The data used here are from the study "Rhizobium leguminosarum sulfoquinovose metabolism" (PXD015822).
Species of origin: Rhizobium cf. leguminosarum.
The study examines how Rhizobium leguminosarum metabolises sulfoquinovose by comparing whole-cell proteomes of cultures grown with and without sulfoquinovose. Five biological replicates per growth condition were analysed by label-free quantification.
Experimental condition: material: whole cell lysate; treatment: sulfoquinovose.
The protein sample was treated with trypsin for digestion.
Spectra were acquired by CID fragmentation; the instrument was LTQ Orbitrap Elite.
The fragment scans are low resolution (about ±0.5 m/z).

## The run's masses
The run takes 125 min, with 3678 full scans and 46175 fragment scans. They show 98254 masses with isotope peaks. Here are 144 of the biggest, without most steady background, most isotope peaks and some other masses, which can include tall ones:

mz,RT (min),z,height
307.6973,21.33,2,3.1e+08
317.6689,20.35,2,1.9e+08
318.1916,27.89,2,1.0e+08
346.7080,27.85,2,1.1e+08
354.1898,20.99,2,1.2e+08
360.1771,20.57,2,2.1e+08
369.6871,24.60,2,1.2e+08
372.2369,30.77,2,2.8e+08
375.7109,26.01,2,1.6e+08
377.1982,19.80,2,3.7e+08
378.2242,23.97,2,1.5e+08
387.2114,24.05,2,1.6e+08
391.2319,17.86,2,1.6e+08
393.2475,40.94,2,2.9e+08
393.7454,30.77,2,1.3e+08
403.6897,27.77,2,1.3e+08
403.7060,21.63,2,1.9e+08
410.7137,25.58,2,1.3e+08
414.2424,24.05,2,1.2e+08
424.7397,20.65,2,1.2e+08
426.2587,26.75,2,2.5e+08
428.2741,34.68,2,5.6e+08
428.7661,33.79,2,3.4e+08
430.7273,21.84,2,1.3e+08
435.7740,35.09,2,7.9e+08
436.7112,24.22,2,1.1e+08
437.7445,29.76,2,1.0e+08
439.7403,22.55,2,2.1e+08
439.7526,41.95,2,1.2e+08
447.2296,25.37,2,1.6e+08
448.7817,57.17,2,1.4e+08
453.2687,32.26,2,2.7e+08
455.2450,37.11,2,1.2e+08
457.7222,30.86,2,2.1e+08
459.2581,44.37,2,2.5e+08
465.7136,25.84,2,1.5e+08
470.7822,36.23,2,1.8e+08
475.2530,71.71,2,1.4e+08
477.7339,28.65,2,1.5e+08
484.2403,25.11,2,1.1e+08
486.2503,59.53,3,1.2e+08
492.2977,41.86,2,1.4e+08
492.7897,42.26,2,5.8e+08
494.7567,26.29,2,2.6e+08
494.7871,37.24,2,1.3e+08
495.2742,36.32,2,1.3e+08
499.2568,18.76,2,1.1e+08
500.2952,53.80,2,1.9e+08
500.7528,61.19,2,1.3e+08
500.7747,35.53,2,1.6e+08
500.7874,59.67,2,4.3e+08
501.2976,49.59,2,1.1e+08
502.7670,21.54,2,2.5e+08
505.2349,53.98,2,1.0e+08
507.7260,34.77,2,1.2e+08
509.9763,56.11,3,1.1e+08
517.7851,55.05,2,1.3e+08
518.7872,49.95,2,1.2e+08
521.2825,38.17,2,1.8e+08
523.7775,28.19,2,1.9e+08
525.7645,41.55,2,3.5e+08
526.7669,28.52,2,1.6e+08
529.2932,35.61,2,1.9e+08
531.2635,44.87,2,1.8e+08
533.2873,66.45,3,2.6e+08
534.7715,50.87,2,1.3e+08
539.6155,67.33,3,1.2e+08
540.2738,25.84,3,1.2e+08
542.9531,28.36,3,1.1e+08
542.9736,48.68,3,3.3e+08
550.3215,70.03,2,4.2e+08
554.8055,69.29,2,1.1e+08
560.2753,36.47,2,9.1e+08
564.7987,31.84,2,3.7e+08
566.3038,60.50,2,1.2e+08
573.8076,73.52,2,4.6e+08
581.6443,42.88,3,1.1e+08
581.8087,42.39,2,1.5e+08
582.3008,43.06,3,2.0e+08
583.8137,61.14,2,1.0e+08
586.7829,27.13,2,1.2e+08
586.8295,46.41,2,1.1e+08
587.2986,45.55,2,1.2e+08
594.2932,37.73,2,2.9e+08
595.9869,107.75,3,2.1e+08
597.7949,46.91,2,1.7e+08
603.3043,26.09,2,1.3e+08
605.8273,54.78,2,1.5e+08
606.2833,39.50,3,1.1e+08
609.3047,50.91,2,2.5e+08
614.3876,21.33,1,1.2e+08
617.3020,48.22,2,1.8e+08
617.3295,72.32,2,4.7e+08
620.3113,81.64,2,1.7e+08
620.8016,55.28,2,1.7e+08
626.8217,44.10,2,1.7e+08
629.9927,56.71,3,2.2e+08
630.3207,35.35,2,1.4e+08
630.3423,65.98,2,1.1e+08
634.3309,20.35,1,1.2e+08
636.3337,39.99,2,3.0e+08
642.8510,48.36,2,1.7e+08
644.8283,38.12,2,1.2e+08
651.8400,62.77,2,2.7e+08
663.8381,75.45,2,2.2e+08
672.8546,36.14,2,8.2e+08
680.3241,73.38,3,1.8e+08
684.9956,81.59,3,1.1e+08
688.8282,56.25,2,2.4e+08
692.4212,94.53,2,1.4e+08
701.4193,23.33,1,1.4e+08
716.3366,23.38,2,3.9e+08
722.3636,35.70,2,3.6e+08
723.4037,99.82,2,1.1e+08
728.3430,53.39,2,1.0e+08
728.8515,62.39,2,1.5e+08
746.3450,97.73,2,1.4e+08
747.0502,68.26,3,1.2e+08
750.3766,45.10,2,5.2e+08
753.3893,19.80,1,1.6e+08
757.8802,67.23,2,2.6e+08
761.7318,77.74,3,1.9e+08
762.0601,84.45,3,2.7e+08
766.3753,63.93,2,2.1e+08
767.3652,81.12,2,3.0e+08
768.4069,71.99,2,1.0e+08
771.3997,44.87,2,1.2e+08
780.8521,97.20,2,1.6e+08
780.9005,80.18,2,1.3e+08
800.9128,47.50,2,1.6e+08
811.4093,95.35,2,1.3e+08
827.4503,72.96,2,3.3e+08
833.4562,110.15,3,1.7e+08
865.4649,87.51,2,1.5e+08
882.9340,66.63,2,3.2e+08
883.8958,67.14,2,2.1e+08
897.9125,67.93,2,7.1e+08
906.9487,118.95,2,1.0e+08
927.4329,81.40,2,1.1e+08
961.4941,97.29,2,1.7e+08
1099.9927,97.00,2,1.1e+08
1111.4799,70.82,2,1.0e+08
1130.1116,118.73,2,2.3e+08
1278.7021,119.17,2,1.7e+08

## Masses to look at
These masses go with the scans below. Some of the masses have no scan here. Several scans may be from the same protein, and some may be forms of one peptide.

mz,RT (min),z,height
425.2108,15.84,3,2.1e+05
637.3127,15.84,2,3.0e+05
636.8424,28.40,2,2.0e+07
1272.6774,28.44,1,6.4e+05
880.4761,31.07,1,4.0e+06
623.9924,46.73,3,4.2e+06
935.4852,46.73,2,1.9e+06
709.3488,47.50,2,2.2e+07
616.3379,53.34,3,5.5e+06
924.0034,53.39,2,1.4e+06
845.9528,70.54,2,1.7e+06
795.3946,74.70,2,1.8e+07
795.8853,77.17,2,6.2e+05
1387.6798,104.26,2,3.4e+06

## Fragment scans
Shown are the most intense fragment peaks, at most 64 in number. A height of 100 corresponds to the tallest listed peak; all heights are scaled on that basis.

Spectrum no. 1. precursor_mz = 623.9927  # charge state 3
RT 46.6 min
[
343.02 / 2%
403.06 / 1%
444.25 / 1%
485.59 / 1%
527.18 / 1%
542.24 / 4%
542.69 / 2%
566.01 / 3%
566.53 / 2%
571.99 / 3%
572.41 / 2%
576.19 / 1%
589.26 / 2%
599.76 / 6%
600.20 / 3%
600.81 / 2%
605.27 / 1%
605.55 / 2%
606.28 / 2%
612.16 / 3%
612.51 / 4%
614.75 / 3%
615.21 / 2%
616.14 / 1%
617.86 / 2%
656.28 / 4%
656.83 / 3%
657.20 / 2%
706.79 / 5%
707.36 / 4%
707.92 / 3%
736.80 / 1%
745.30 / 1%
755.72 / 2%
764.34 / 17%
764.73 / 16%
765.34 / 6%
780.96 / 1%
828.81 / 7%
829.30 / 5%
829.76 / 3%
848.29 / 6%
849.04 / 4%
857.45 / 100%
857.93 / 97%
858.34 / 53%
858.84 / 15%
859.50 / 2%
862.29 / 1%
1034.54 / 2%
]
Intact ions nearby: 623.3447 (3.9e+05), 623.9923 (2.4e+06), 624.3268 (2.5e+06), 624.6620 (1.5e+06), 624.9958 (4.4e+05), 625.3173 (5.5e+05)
Top hit: GVGEDTIDIANASRPINK - 99%
Protein: Phosphonate ABC transporter substrate-binding protein (HLI17_33570, A0A7Y2RC40, Rhizobium laguerreae)
Peaks accounted for: y12²⁺ = 656.28, y14²⁺ = 764.34, y16²⁺ = 857.45

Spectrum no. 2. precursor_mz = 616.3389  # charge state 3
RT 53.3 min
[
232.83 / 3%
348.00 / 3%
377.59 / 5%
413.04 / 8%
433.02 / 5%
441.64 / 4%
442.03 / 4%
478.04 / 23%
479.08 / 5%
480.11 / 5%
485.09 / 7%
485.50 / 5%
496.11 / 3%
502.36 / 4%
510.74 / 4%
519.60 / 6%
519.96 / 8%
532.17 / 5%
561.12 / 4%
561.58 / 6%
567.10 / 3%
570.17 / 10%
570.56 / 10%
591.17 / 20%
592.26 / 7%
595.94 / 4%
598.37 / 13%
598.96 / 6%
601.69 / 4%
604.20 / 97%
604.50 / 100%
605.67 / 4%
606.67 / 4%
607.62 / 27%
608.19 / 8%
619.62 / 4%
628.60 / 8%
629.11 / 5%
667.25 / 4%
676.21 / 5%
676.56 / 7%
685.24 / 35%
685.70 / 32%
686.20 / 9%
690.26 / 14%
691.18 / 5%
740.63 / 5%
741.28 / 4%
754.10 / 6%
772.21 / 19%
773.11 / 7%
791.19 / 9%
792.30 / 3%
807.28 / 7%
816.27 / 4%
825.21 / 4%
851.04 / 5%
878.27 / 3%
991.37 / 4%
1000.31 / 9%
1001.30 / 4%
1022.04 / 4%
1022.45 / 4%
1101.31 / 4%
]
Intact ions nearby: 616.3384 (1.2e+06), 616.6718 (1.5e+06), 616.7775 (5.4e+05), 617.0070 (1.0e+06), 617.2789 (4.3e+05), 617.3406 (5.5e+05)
Top hit: RDQIQIAGSSTVLPYAK - 99%
Protein: Phosphonate ABC transporter substrate-binding protein (HLI17_33570, A0A7Y2RC40, Rhizobium laguerreae)
Peaks accounted for: b8²⁺ = 441.64, y4 = 478.04, y4 M+1 = 479.08, b4-NH3 = 496.11, b10-H2O²⁺ or b10-NH3²⁺ = 519.96, b11-H2O²⁺ = 570.17, y5 = 591.17, y5 M+1 = 592.26, y12²⁺ = 604.20, b12²⁺ = 628.60, b13²⁺ = 685.24, y6 = 690.26, y6 M+1 = 691.18, y7 = 791.19, y7 M+1 = 792.30, b7 = 825.21, y8 = 878.27, y10 = 1022.45

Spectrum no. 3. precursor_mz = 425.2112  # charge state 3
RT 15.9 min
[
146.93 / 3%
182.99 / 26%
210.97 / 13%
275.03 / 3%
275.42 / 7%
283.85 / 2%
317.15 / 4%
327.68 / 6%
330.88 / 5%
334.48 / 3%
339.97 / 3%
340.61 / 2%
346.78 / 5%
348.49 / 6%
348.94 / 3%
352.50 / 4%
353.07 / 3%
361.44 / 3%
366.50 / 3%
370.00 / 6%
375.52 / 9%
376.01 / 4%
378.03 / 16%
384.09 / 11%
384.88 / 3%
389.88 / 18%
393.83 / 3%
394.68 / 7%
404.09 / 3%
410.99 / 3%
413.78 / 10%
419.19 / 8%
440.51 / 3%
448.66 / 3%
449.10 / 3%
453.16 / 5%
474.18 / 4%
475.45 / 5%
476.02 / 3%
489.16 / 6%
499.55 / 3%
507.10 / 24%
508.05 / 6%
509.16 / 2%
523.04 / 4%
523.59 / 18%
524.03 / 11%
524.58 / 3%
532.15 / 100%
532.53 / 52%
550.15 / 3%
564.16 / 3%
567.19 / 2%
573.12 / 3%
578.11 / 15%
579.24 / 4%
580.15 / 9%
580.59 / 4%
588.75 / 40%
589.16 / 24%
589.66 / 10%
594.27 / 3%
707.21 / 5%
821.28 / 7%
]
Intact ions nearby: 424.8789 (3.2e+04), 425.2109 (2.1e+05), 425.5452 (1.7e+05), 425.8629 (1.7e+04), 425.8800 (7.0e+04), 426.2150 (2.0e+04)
Top hit: PINKNEAEAC(cam)K - 99%
Protein: Phosphonate ABC transporter substrate-binding protein (HLI17_33570, A0A7Y2RC40, Rhizobium laguerreae)
Peaks accounted for: y1 = 146.93, a2 = 182.99, b2 = 210.97, b7-NH3²⁺ or b7-H2O²⁺ = 375.52, y3 = 378.03, b7²⁺ = 384.09, precursor-H2O³⁺ = 419.19, b8²⁺ = 448.66, b4 = 453.16, y4 = 507.10, y4 M+1 = 508.05, y9-NH3²⁺ or y9-H2O²⁺ = 523.59, y9²⁺ = 532.15, b10²⁺ = 564.16, b5 = 567.19, y5 = 578.11, y5 M+1 = 579.24, y10-NH3²⁺ or y10-H2O²⁺ = 580.15, y10²⁺ = 588.75, y6 = 707.21, y7 = 821.28

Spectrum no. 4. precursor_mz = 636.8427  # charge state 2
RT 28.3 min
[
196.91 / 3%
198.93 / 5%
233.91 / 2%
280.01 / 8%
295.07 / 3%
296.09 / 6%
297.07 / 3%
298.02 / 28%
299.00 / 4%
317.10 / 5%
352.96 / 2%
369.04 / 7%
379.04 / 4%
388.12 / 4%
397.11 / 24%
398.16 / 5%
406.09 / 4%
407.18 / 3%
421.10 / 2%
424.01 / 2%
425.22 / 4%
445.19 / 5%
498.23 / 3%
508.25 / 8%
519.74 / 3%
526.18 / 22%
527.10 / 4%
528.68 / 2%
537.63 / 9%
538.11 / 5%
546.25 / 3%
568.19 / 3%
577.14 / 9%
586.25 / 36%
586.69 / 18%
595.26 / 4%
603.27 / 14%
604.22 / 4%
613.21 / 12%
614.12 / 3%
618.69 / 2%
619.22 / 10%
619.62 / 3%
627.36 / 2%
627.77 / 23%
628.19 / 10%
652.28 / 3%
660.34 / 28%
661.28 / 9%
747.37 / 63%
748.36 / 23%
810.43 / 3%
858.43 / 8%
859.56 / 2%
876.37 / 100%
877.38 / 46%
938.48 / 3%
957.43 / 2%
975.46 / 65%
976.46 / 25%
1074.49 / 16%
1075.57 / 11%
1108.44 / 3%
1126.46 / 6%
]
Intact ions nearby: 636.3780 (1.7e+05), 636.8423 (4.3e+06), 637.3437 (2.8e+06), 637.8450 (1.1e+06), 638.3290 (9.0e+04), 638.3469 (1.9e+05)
Top hit: TPVVESGGTGAGLK - 99%
Protein: Phosphonate ABC transporter substrate-binding protein (HLI17_33570, A0A7Y2RC40, Rhizobium laguerreae)
Peaks accounted for: b2 = 198.93, b3-H2O = 280.01, b3 = 298.02, y3 = 317.10, y4 = 388.12, b4 = 397.11, b4 M+1 = 398.16, y5 = 445.19, a5 = 498.23, b5-H2O = 508.25, b5 = 526.18, b5 M+1 = 527.10, y12²⁺ = 537.63, y6 = 546.25, y13²⁺ = 586.25, b6-H2O = 595.26, y7 = 603.27, y7 M+1 = 604.22, b6 = 613.21, b6 M+1 = 614.12, precursor-H2O²⁺ = 627.77, b7-H2O = 652.28, y8 = 660.34, y8 M+1 = 661.28, y9 = 747.37, y9 M+1 = 748.36, b9-H2O = 810.43, y10-H2O = 858.43, y10-H2O M+1 = 859.56, y10 = 876.37, y10 M+1 = 877.38, b11-H2O = 938.48, y11-H2O = 957.43, y11 = 975.46, y11 M+1 = 976.46, y12 = 1074.49, y12 M+1 = 1075.57, b13-H2O = 1108.44, b13 = 1126.46

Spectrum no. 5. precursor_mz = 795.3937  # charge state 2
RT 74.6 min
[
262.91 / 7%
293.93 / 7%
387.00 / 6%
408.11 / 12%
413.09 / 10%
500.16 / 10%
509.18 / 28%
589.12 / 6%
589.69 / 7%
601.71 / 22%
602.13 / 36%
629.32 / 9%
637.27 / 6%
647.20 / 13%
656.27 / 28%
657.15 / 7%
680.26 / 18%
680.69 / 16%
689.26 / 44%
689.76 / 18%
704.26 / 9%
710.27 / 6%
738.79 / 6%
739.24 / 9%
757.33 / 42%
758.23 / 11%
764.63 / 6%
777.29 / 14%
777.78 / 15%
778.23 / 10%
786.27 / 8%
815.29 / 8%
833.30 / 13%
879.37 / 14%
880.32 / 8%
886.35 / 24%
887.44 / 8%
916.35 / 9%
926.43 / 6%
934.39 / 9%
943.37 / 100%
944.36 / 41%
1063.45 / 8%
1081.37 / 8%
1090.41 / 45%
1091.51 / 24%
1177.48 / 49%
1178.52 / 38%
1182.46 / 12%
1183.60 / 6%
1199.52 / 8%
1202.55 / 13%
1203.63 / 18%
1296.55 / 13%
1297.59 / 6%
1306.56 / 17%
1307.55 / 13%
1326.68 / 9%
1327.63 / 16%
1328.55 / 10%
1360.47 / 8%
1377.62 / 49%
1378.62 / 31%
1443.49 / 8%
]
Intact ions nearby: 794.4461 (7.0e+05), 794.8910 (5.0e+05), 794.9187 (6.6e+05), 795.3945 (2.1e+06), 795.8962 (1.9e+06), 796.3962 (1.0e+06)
Top hit: IVAESFGETFTNFK - 99%
Protein: Phosphonate ABC transporter substrate-binding protein (HLI17_33570, A0A7Y2RC40, Rhizobium laguerreae)
Peaks accounted for: y3 = 408.11, b4 = 413.09, b5 = 500.16, y4 = 509.18, y10²⁺ = 589.69, b6-H2O = 629.32, b6 = 647.20, y5 = 656.27, y5 M+1 = 657.15, y12-H2O²⁺ = 680.26, y12²⁺ = 689.26, b7 = 704.26, y13²⁺ = 738.79, y6 = 757.33, y6 M+1 = 758.23, precursor-H2O²⁺ = 786.27, b8-H2O = 815.29, b8 = 833.30, y7 = 886.35, y7 M+1 = 887.44, b9-H2O = 916.35, y8-NH3 = 926.43, b9 = 934.39, y8 = 943.37, y8 M+1 = 944.36, b10-H2O = 1063.45, b10 = 1081.37, y9 = 1090.41, y9 M+1 = 1091.51, y10 = 1177.48, y10 M+1 = 1178.52, b11 = 1182.46, b11 M+1 = 1183.60, b12 = 1296.55, b12 M+1 = 1297.59, y11 = 1306.56, y11 M+1 = 1307.55, y12-NH3 = 1360.47, y12 = 1377.62, y12 M+1 = 1378.62, b13 = 1443.49

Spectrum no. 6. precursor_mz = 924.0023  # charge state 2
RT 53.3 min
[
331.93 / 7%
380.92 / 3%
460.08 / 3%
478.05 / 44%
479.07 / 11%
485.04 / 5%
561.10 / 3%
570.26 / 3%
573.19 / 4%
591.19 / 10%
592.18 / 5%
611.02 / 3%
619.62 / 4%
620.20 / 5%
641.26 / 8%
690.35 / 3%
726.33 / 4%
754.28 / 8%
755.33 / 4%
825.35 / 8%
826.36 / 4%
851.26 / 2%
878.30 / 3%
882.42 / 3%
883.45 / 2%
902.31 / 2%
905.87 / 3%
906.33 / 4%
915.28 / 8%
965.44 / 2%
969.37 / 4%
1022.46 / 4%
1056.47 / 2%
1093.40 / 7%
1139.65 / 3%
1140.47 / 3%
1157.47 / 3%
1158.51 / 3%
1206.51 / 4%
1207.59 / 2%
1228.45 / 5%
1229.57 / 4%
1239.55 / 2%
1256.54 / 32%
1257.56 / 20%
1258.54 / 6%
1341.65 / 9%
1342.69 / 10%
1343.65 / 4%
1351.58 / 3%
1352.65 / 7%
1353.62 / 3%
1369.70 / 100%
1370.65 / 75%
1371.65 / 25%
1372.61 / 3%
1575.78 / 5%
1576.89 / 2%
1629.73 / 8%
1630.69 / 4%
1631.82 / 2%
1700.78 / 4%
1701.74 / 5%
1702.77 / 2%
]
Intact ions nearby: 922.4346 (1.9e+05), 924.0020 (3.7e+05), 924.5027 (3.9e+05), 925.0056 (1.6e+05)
The same neutral mass as scan 2, at another charge and at about the same time. Shared peaks include scan 2's b7, y4, y5, y6, y8 and y10.
Top hit: RDQIQIAGSSTVLPYAK - 99%
Protein: Phosphonate ABC transporter substrate-binding protein (HLI17_33570, A0A7Y2RC40, Rhizobium laguerreae)
Peaks accounted for: y4-H2O = 460.08, y4 = 478.05, y4 M+1 = 479.07, y5-H2O = 573.19, y5 = 591.19, y5 M+1 = 592.18, b5 = 641.26, y6 = 690.35, a6 = 726.33, b6 = 754.28, b6 M+1 = 755.33, b7 = 825.35, b7 M+1 = 826.36, y8 = 878.30, b8 = 882.42, y9 = 965.44, b9 = 969.37, y10 = 1022.46, b10 = 1056.47, y11 = 1093.40, b11 = 1157.47, b11 M+1 = 1158.51, y12 = 1206.51, y12 M+1 = 1207.59, b12-NH3 = 1239.55, b12 = 1256.54, b12 M+1 = 1257.56, a13 = 1341.65, b13-H2O = 1351.58, b13-NH3 = 1352.65, b13-NH3 M+1 = 1353.62, b13 = 1369.70, b13 M+1 = 1370.65, y15 = 1575.78, y15 M+1 = 1576.89, b15 = 1629.73, b15 M+1 = 1630.69, b16 = 1700.78

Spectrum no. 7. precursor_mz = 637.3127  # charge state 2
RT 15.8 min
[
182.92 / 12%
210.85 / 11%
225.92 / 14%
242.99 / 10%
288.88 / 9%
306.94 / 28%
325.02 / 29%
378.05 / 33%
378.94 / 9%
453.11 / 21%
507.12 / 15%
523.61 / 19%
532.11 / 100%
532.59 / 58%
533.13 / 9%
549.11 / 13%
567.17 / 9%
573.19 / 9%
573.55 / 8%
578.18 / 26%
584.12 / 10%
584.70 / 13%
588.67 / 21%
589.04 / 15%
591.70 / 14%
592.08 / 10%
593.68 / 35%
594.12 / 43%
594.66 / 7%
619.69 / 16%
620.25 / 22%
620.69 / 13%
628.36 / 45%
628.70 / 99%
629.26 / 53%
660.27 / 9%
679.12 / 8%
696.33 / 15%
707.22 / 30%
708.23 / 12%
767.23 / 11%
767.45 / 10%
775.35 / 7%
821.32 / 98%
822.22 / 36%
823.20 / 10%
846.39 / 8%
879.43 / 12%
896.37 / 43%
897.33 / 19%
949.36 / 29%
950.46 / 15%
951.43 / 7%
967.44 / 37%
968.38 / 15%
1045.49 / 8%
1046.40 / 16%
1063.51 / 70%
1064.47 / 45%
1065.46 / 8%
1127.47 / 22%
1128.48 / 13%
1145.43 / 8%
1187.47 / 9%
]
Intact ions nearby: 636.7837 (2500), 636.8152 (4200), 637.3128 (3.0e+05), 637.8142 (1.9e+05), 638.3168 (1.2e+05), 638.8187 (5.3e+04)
The same neutral mass as scan 3, in a different charge state and at about the same time. Recurring here: that scan's b5, y3, y4, y5, y6, y7, y9²⁺ and y10²⁺.
Top hit: PINKNEAEAC(cam)K - 99%
Protein: Phosphonate ABC transporter substrate-binding protein (HLI17_33570, A0A7Y2RC40, Rhizobium laguerreae)
Peaks accounted for: y2 = 306.94, b3 = 325.02, y3 = 378.05, y3 M+1 = 378.94, b4 = 453.11, y4 = 507.12, y9²⁺ = 532.11, b5 = 567.17, y5 = 578.18, y10²⁺ = 588.67, precursor-H2O²⁺ = 628.70, precursor-NH3²⁺ = 629.26, b6-NH3 = 679.12, b6 = 696.33, y6 = 707.22, y6 M+1 = 708.23, b7 = 767.23, y7 = 821.32, y7 M+1 = 822.22, b8-NH3 = 879.43, b8 = 896.37, b8 M+1 = 897.33, y8 = 949.36, y8 M+1 = 950.46, b9 = 967.44, b9 M+1 = 968.38, y9-H2O = 1045.49, y9-NH3 = 1046.40, y9 = 1063.51, y9 M+1 = 1064.47, b10 = 1127.47, b10 M+1 = 1128.48

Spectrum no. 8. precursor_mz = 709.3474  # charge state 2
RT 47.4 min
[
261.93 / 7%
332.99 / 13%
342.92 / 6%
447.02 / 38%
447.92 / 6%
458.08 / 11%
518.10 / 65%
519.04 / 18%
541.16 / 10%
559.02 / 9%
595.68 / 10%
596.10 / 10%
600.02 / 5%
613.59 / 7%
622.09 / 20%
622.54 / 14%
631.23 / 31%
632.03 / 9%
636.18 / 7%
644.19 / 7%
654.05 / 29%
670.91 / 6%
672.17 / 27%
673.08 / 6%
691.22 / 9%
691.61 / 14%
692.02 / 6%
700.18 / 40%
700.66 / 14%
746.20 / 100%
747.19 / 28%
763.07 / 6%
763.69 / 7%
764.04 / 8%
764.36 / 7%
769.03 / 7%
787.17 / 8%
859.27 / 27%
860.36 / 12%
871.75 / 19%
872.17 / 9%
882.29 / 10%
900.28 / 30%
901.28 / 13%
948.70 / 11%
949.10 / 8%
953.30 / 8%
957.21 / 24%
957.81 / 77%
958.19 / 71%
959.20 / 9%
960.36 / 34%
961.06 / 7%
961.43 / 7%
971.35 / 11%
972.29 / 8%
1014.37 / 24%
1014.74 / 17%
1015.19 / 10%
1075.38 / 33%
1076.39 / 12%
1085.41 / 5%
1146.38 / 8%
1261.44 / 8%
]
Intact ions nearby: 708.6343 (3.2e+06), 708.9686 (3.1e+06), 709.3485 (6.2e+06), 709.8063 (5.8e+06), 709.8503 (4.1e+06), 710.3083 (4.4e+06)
Top hit: GVGEDTIDIANASR - 99%
Protein: Phosphonate ABC transporter substrate-binding protein (HLI17_33570, A0A7Y2RC40, Rhizobium laguerreae)
Peaks accounted for: y2 = 261.93, y3 = 332.99, b4 = 342.92, y4 = 447.02, y4 M+1 = 447.92, b5 = 458.08, y5 = 518.10, y5 M+1 = 519.04, b6-H2O = 541.16, b6 = 559.02, y6 = 631.23, a7 = 644.19, b7 = 672.17, b7 M+1 = 673.08, precursor-H2O²⁺ = 700.18, y7 = 746.20, y7 M+1 = 747.19, b8 = 787.17, y8 = 859.27, y8 M+1 = 860.36, b9-H2O = 882.29, b9 = 900.28, b9 M+1 = 901.28, b10-H2O = 953.30, y9 = 960.36, b10 = 971.35, b10 M+1 = 972.29, y10 = 1075.38, y10 M+1 = 1076.39, b11 = 1085.41, y12 = 1261.44

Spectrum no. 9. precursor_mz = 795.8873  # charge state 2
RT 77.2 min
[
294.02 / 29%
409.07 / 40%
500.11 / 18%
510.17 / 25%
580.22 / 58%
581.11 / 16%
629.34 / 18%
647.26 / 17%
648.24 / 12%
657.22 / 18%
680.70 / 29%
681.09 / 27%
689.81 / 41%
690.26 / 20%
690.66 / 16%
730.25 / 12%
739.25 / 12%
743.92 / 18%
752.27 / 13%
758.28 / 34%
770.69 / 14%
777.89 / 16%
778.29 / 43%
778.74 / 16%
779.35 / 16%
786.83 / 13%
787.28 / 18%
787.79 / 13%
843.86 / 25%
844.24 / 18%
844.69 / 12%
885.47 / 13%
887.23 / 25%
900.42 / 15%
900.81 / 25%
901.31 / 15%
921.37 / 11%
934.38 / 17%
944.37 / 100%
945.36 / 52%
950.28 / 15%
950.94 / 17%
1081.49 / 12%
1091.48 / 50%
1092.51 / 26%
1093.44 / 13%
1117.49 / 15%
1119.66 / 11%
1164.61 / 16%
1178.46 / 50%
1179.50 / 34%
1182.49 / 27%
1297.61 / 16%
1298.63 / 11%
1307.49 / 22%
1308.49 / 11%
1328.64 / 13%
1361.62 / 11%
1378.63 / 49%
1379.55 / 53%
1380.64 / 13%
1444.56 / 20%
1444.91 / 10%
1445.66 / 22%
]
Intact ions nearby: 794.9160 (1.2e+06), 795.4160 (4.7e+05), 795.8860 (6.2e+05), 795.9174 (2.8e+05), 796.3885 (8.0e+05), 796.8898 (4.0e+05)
Against scan 5, the neutral mass is about 0.99 Da heavier. The peaks in common include scan 5's b5, b6, b9, b10, b11 and y13²⁺.
Top hit: IVAESFGETFTN(deam)FK - 99%
Protein: Phosphonate ABC transporter substrate-binding protein (HLI17_33570, A0A7Y2RC40, Rhizobium laguerreae)
Peaks accounted for: y2 = 294.02, y3 = 409.07, b5 = 500.11, y4 = 510.17, b6-H2O = 629.34, b6 = 647.26, y5 = 657.22, y12²⁺ = 689.81, y13²⁺ = 739.25, y6 = 758.28, precursor-H2O²⁺ = 786.83, y7 = 887.23, b9 = 934.38, y8 = 944.37, y8 M+1 = 945.36, b10 = 1081.49, y9 = 1091.48, y9 M+1 = 1092.51, y10 = 1178.46, y10 M+1 = 1179.50, b11 = 1182.49, b12 = 1297.61, b12 M+1 = 1298.63, y11 = 1307.49, y11 M+1 = 1308.49, y12 = 1378.63, y12 M+1 = 1379.55, b13 = 1444.56

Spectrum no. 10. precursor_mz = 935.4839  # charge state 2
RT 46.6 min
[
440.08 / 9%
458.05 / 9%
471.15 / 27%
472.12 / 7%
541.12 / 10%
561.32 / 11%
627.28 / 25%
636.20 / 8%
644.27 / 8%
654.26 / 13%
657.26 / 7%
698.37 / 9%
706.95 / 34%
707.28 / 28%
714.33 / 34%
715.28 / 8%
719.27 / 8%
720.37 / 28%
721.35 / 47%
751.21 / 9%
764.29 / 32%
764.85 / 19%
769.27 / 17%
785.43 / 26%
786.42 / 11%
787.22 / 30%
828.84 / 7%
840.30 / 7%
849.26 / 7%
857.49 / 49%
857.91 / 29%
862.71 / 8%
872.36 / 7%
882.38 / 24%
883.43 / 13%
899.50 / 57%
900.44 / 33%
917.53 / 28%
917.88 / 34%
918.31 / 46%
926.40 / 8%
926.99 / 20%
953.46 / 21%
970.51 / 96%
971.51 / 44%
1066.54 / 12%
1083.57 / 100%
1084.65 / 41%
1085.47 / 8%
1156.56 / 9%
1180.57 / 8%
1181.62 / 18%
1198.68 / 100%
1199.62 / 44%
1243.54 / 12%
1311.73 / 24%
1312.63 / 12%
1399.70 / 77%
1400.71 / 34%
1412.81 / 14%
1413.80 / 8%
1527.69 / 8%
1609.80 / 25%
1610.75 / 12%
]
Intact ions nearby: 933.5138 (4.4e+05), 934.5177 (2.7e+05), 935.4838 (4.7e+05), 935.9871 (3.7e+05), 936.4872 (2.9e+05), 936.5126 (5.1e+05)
Against scan 8, this peptide measures about 452.27 Da heavier. Shared peaks include scan 8's b5, b8 and b11. Moved by the same mass: that scan's y2 to 714.33 (y6 here), y3 to 785.43 (y7 here), y4 to 899.50 (y8 here), y5 to 970.51 (y9 here), y6 to 1083.57 (y10 here).
Top hit: GVGEDTIDIANASRPINK - 99%
Protein: Phosphonate ABC transporter substrate-binding protein (HLI17_33570, A0A7Y2RC40, Rhizobium laguerreae)
Peaks accounted for: b5-H2O = 440.08, b5 = 458.05, y4 = 471.15, y4 M+1 = 472.12, b6-H2O = 541.12, y5 = 627.28, a7 = 644.27, b7-H2O = 654.26, y13²⁺ = 706.95, y6 = 714.33, y6 M+1 = 715.28, y14²⁺ = 764.29, b8-H2O = 769.27, y7 = 785.43, y7 M+1 = 786.42, b8 = 787.22, y15²⁺ = 828.84, y16²⁺ = 857.49, a9 = 872.36, b9-H2O = 882.38, b9-H2O M+1 = 883.43, y8 = 899.50, precursor-H2O²⁺ = 926.40, b10-H2O or y9-NH3 = 953.46, y9 = 970.51, y10-NH3 = 1066.54, y10 = 1083.57, y10 M+1 = 1084.65, b11 = 1085.47, b12 = 1156.56, y11-H2O = 1180.57, y11-NH3 = 1181.62, y11 = 1198.68, y11 M+1 = 1199.62, b13 = 1243.54, y12 = 1311.73, y12 M+1 = 1312.63, b14 = 1399.70, b14 M+1 = 1400.71, y13 = 1412.81, y13 M+1 = 1413.80, y14 = 1527.69, b16 = 1609.80, b16 M+1 = 1610.75

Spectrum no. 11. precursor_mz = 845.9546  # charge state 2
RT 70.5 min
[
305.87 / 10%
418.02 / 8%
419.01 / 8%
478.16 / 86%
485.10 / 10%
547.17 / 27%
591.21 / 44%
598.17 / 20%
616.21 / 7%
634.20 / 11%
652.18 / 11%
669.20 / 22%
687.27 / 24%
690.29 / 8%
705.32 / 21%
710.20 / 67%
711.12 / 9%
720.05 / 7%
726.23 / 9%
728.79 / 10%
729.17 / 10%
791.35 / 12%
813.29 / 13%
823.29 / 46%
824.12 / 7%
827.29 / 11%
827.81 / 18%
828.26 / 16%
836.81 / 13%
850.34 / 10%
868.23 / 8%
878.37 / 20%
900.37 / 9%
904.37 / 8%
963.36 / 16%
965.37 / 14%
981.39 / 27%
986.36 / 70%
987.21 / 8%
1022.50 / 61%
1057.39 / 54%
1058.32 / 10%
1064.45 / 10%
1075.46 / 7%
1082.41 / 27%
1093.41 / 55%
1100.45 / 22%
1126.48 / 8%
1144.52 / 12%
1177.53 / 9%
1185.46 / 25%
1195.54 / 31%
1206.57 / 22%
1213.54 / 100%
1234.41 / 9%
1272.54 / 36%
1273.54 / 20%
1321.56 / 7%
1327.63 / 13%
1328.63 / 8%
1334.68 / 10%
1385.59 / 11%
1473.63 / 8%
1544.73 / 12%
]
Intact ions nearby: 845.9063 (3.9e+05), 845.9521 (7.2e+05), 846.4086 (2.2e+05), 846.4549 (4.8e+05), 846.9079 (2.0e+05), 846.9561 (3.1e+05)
Against scan 6, this peptide measures about 156.10 Da lighter. Shared peaks include scan 6's y4, y5, y6, y8, y9, y10, y11 and y12. Moved by the same mass: that scan's b5 to 485.10 (b4 here), b6 to 598.17 (b5 here), b7 to 669.20 (b6 here), b8 to 726.23 (b7 here), b9 to 813.29 (b8 here).
Top hit: DQIQIAGSSTVLPYAK - 99%
Protein: Phosphonate ABC transporter substrate-binding protein (HLI17_33570, A0A7Y2RC40, Rhizobium laguerreae)
Peaks accounted for: y4 = 478.16, b4 = 485.10, y11²⁺ = 547.17, y5 = 591.21, b5 = 598.17, b6-NH3 = 652.18, b6 = 669.20, y6 = 690.29, b7 = 726.23, y7 = 791.35, b8 = 813.29, precursor-H2O²⁺ = 836.81, y8 = 878.37, b9 = 900.37, y9 = 965.37, y10 = 1022.50, y11-H2O = 1075.46, b11-H2O = 1082.41, y11 = 1093.41, b11 = 1100.45, b12-H2O = 1195.54, y12 = 1206.57, b12 = 1213.54, y13 = 1334.68, b14 = 1473.63, b15 = 1544.73

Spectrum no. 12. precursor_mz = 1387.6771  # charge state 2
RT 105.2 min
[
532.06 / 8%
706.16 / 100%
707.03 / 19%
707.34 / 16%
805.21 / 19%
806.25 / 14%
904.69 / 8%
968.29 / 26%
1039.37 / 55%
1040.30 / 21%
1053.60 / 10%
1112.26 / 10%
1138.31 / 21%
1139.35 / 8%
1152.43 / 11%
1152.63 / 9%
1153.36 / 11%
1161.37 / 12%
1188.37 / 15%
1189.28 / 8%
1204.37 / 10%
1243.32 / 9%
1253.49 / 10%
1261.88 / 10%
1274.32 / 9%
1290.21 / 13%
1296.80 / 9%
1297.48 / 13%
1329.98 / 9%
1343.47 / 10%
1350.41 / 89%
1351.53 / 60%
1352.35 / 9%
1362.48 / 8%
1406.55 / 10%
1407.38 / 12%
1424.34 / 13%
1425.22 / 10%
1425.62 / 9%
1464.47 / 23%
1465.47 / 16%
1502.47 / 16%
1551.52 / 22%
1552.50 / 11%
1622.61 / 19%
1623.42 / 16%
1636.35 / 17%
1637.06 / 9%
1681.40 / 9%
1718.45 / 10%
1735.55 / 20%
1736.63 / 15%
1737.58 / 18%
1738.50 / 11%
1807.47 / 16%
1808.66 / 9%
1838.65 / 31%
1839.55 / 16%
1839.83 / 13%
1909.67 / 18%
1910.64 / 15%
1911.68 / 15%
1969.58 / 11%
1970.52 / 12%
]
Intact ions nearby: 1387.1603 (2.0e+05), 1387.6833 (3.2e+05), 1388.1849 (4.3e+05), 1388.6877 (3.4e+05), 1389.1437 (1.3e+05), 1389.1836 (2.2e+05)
Top hit: IGYDGIVFATDASNPDVAYVPADIYK - 99%
Protein: Phosphonate ABC transporter substrate-binding protein (HLI17_33570, A0A7Y2RC40, Rhizobium laguerreae)
Peaks accounted for: y6 = 706.16, y6 M+1 = 707.03, y7 = 805.21, y8 = 968.29, y9 = 1039.37, y9 M+1 = 1040.30, y10 = 1138.31, y10 M+1 = 1139.35, b11 = 1152.43, y11 = 1253.49, y12 = 1350.41, y12 M+1 = 1351.53, b14-NH3 = 1407.38, b14 = 1424.34, b14 M+1 = 1425.22, y13 = 1464.47, y13 M+1 = 1465.47, y14 = 1551.52, y14 M+1 = 1552.50, y15 = 1622.61, y15 M+1 = 1623.42, b17 = 1735.55, b17 M+1 = 1736.63, y16 = 1737.58, y16 M+1 = 1738.50, y17 = 1838.65, y17 M+1 = 1839.55, y18 = 1909.67, y18 M+1 = 1910.64, b19 = 1969.58, b19 M+1 = 1970.52

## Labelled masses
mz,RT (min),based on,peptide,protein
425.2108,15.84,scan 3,PINKNEAEAC(cam)K,Phosphonate ABC transporter substrate-binding protein (A0A7Y2RC40)
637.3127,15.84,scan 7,PINKNEAEAC(cam)K,Phosphonate ABC transporter substrate-binding protein (A0A7Y2RC40)
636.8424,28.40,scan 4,TPVVESGGTGAGLK,Phosphonate ABC transporter substrate-binding protein (A0A7Y2RC40)
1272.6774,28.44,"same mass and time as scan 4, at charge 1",TPVVESGGTGAGLK,Phosphonate ABC transporter substrate-binding protein (A0A7Y2RC40)
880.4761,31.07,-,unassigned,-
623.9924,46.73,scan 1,GVGEDTIDIANASRPINK,Phosphonate ABC transporter substrate-binding protein (A0A7Y2RC40)
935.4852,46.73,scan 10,GVGEDTIDIANASRPINK,Phosphonate ABC transporter substrate-binding protein (A0A7Y2RC40)
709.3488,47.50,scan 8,GVGEDTIDIANASR,Phosphonate ABC transporter substrate-binding protein (A0A7Y2RC40)
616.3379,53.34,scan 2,RDQIQIAGSSTVLPYAK,Phosphonate ABC transporter substrate-binding protein (A0A7Y2RC40)
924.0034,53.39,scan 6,RDQIQIAGSSTVLPYAK,Phosphonate ABC transporter substrate-binding protein (A0A7Y2RC40)
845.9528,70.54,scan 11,DQIQIAGSSTVLPYAK,Phosphonate ABC transporter substrate-binding protein (A0A7Y2RC40)
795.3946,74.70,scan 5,IVAESFGETFTNFK,Phosphonate ABC transporter substrate-binding protein (A0A7Y2RC40)
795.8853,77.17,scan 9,IVAESFGETFTN(deam)FK,Phosphonate ABC transporter substrate-binding protein (A0A7Y2RC40)
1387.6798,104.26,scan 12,IGYDGIVFATDASNPDVAYVPADIYK,Phosphonate ABC transporter substrate-binding protein (A0A7Y2RC40)

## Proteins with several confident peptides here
- Scans 1, 2, 3, 4, 5, 6, 7, 8, 9, 10, 11 and 12: 8 peptides of Phosphonate ABC transporter substrate-binding protein (HLI17_33570, A0A7Y2RC40, Rhizobium laguerreae). These scans cover residues 24-68, 73-97 and 109-134 of its 344 residues.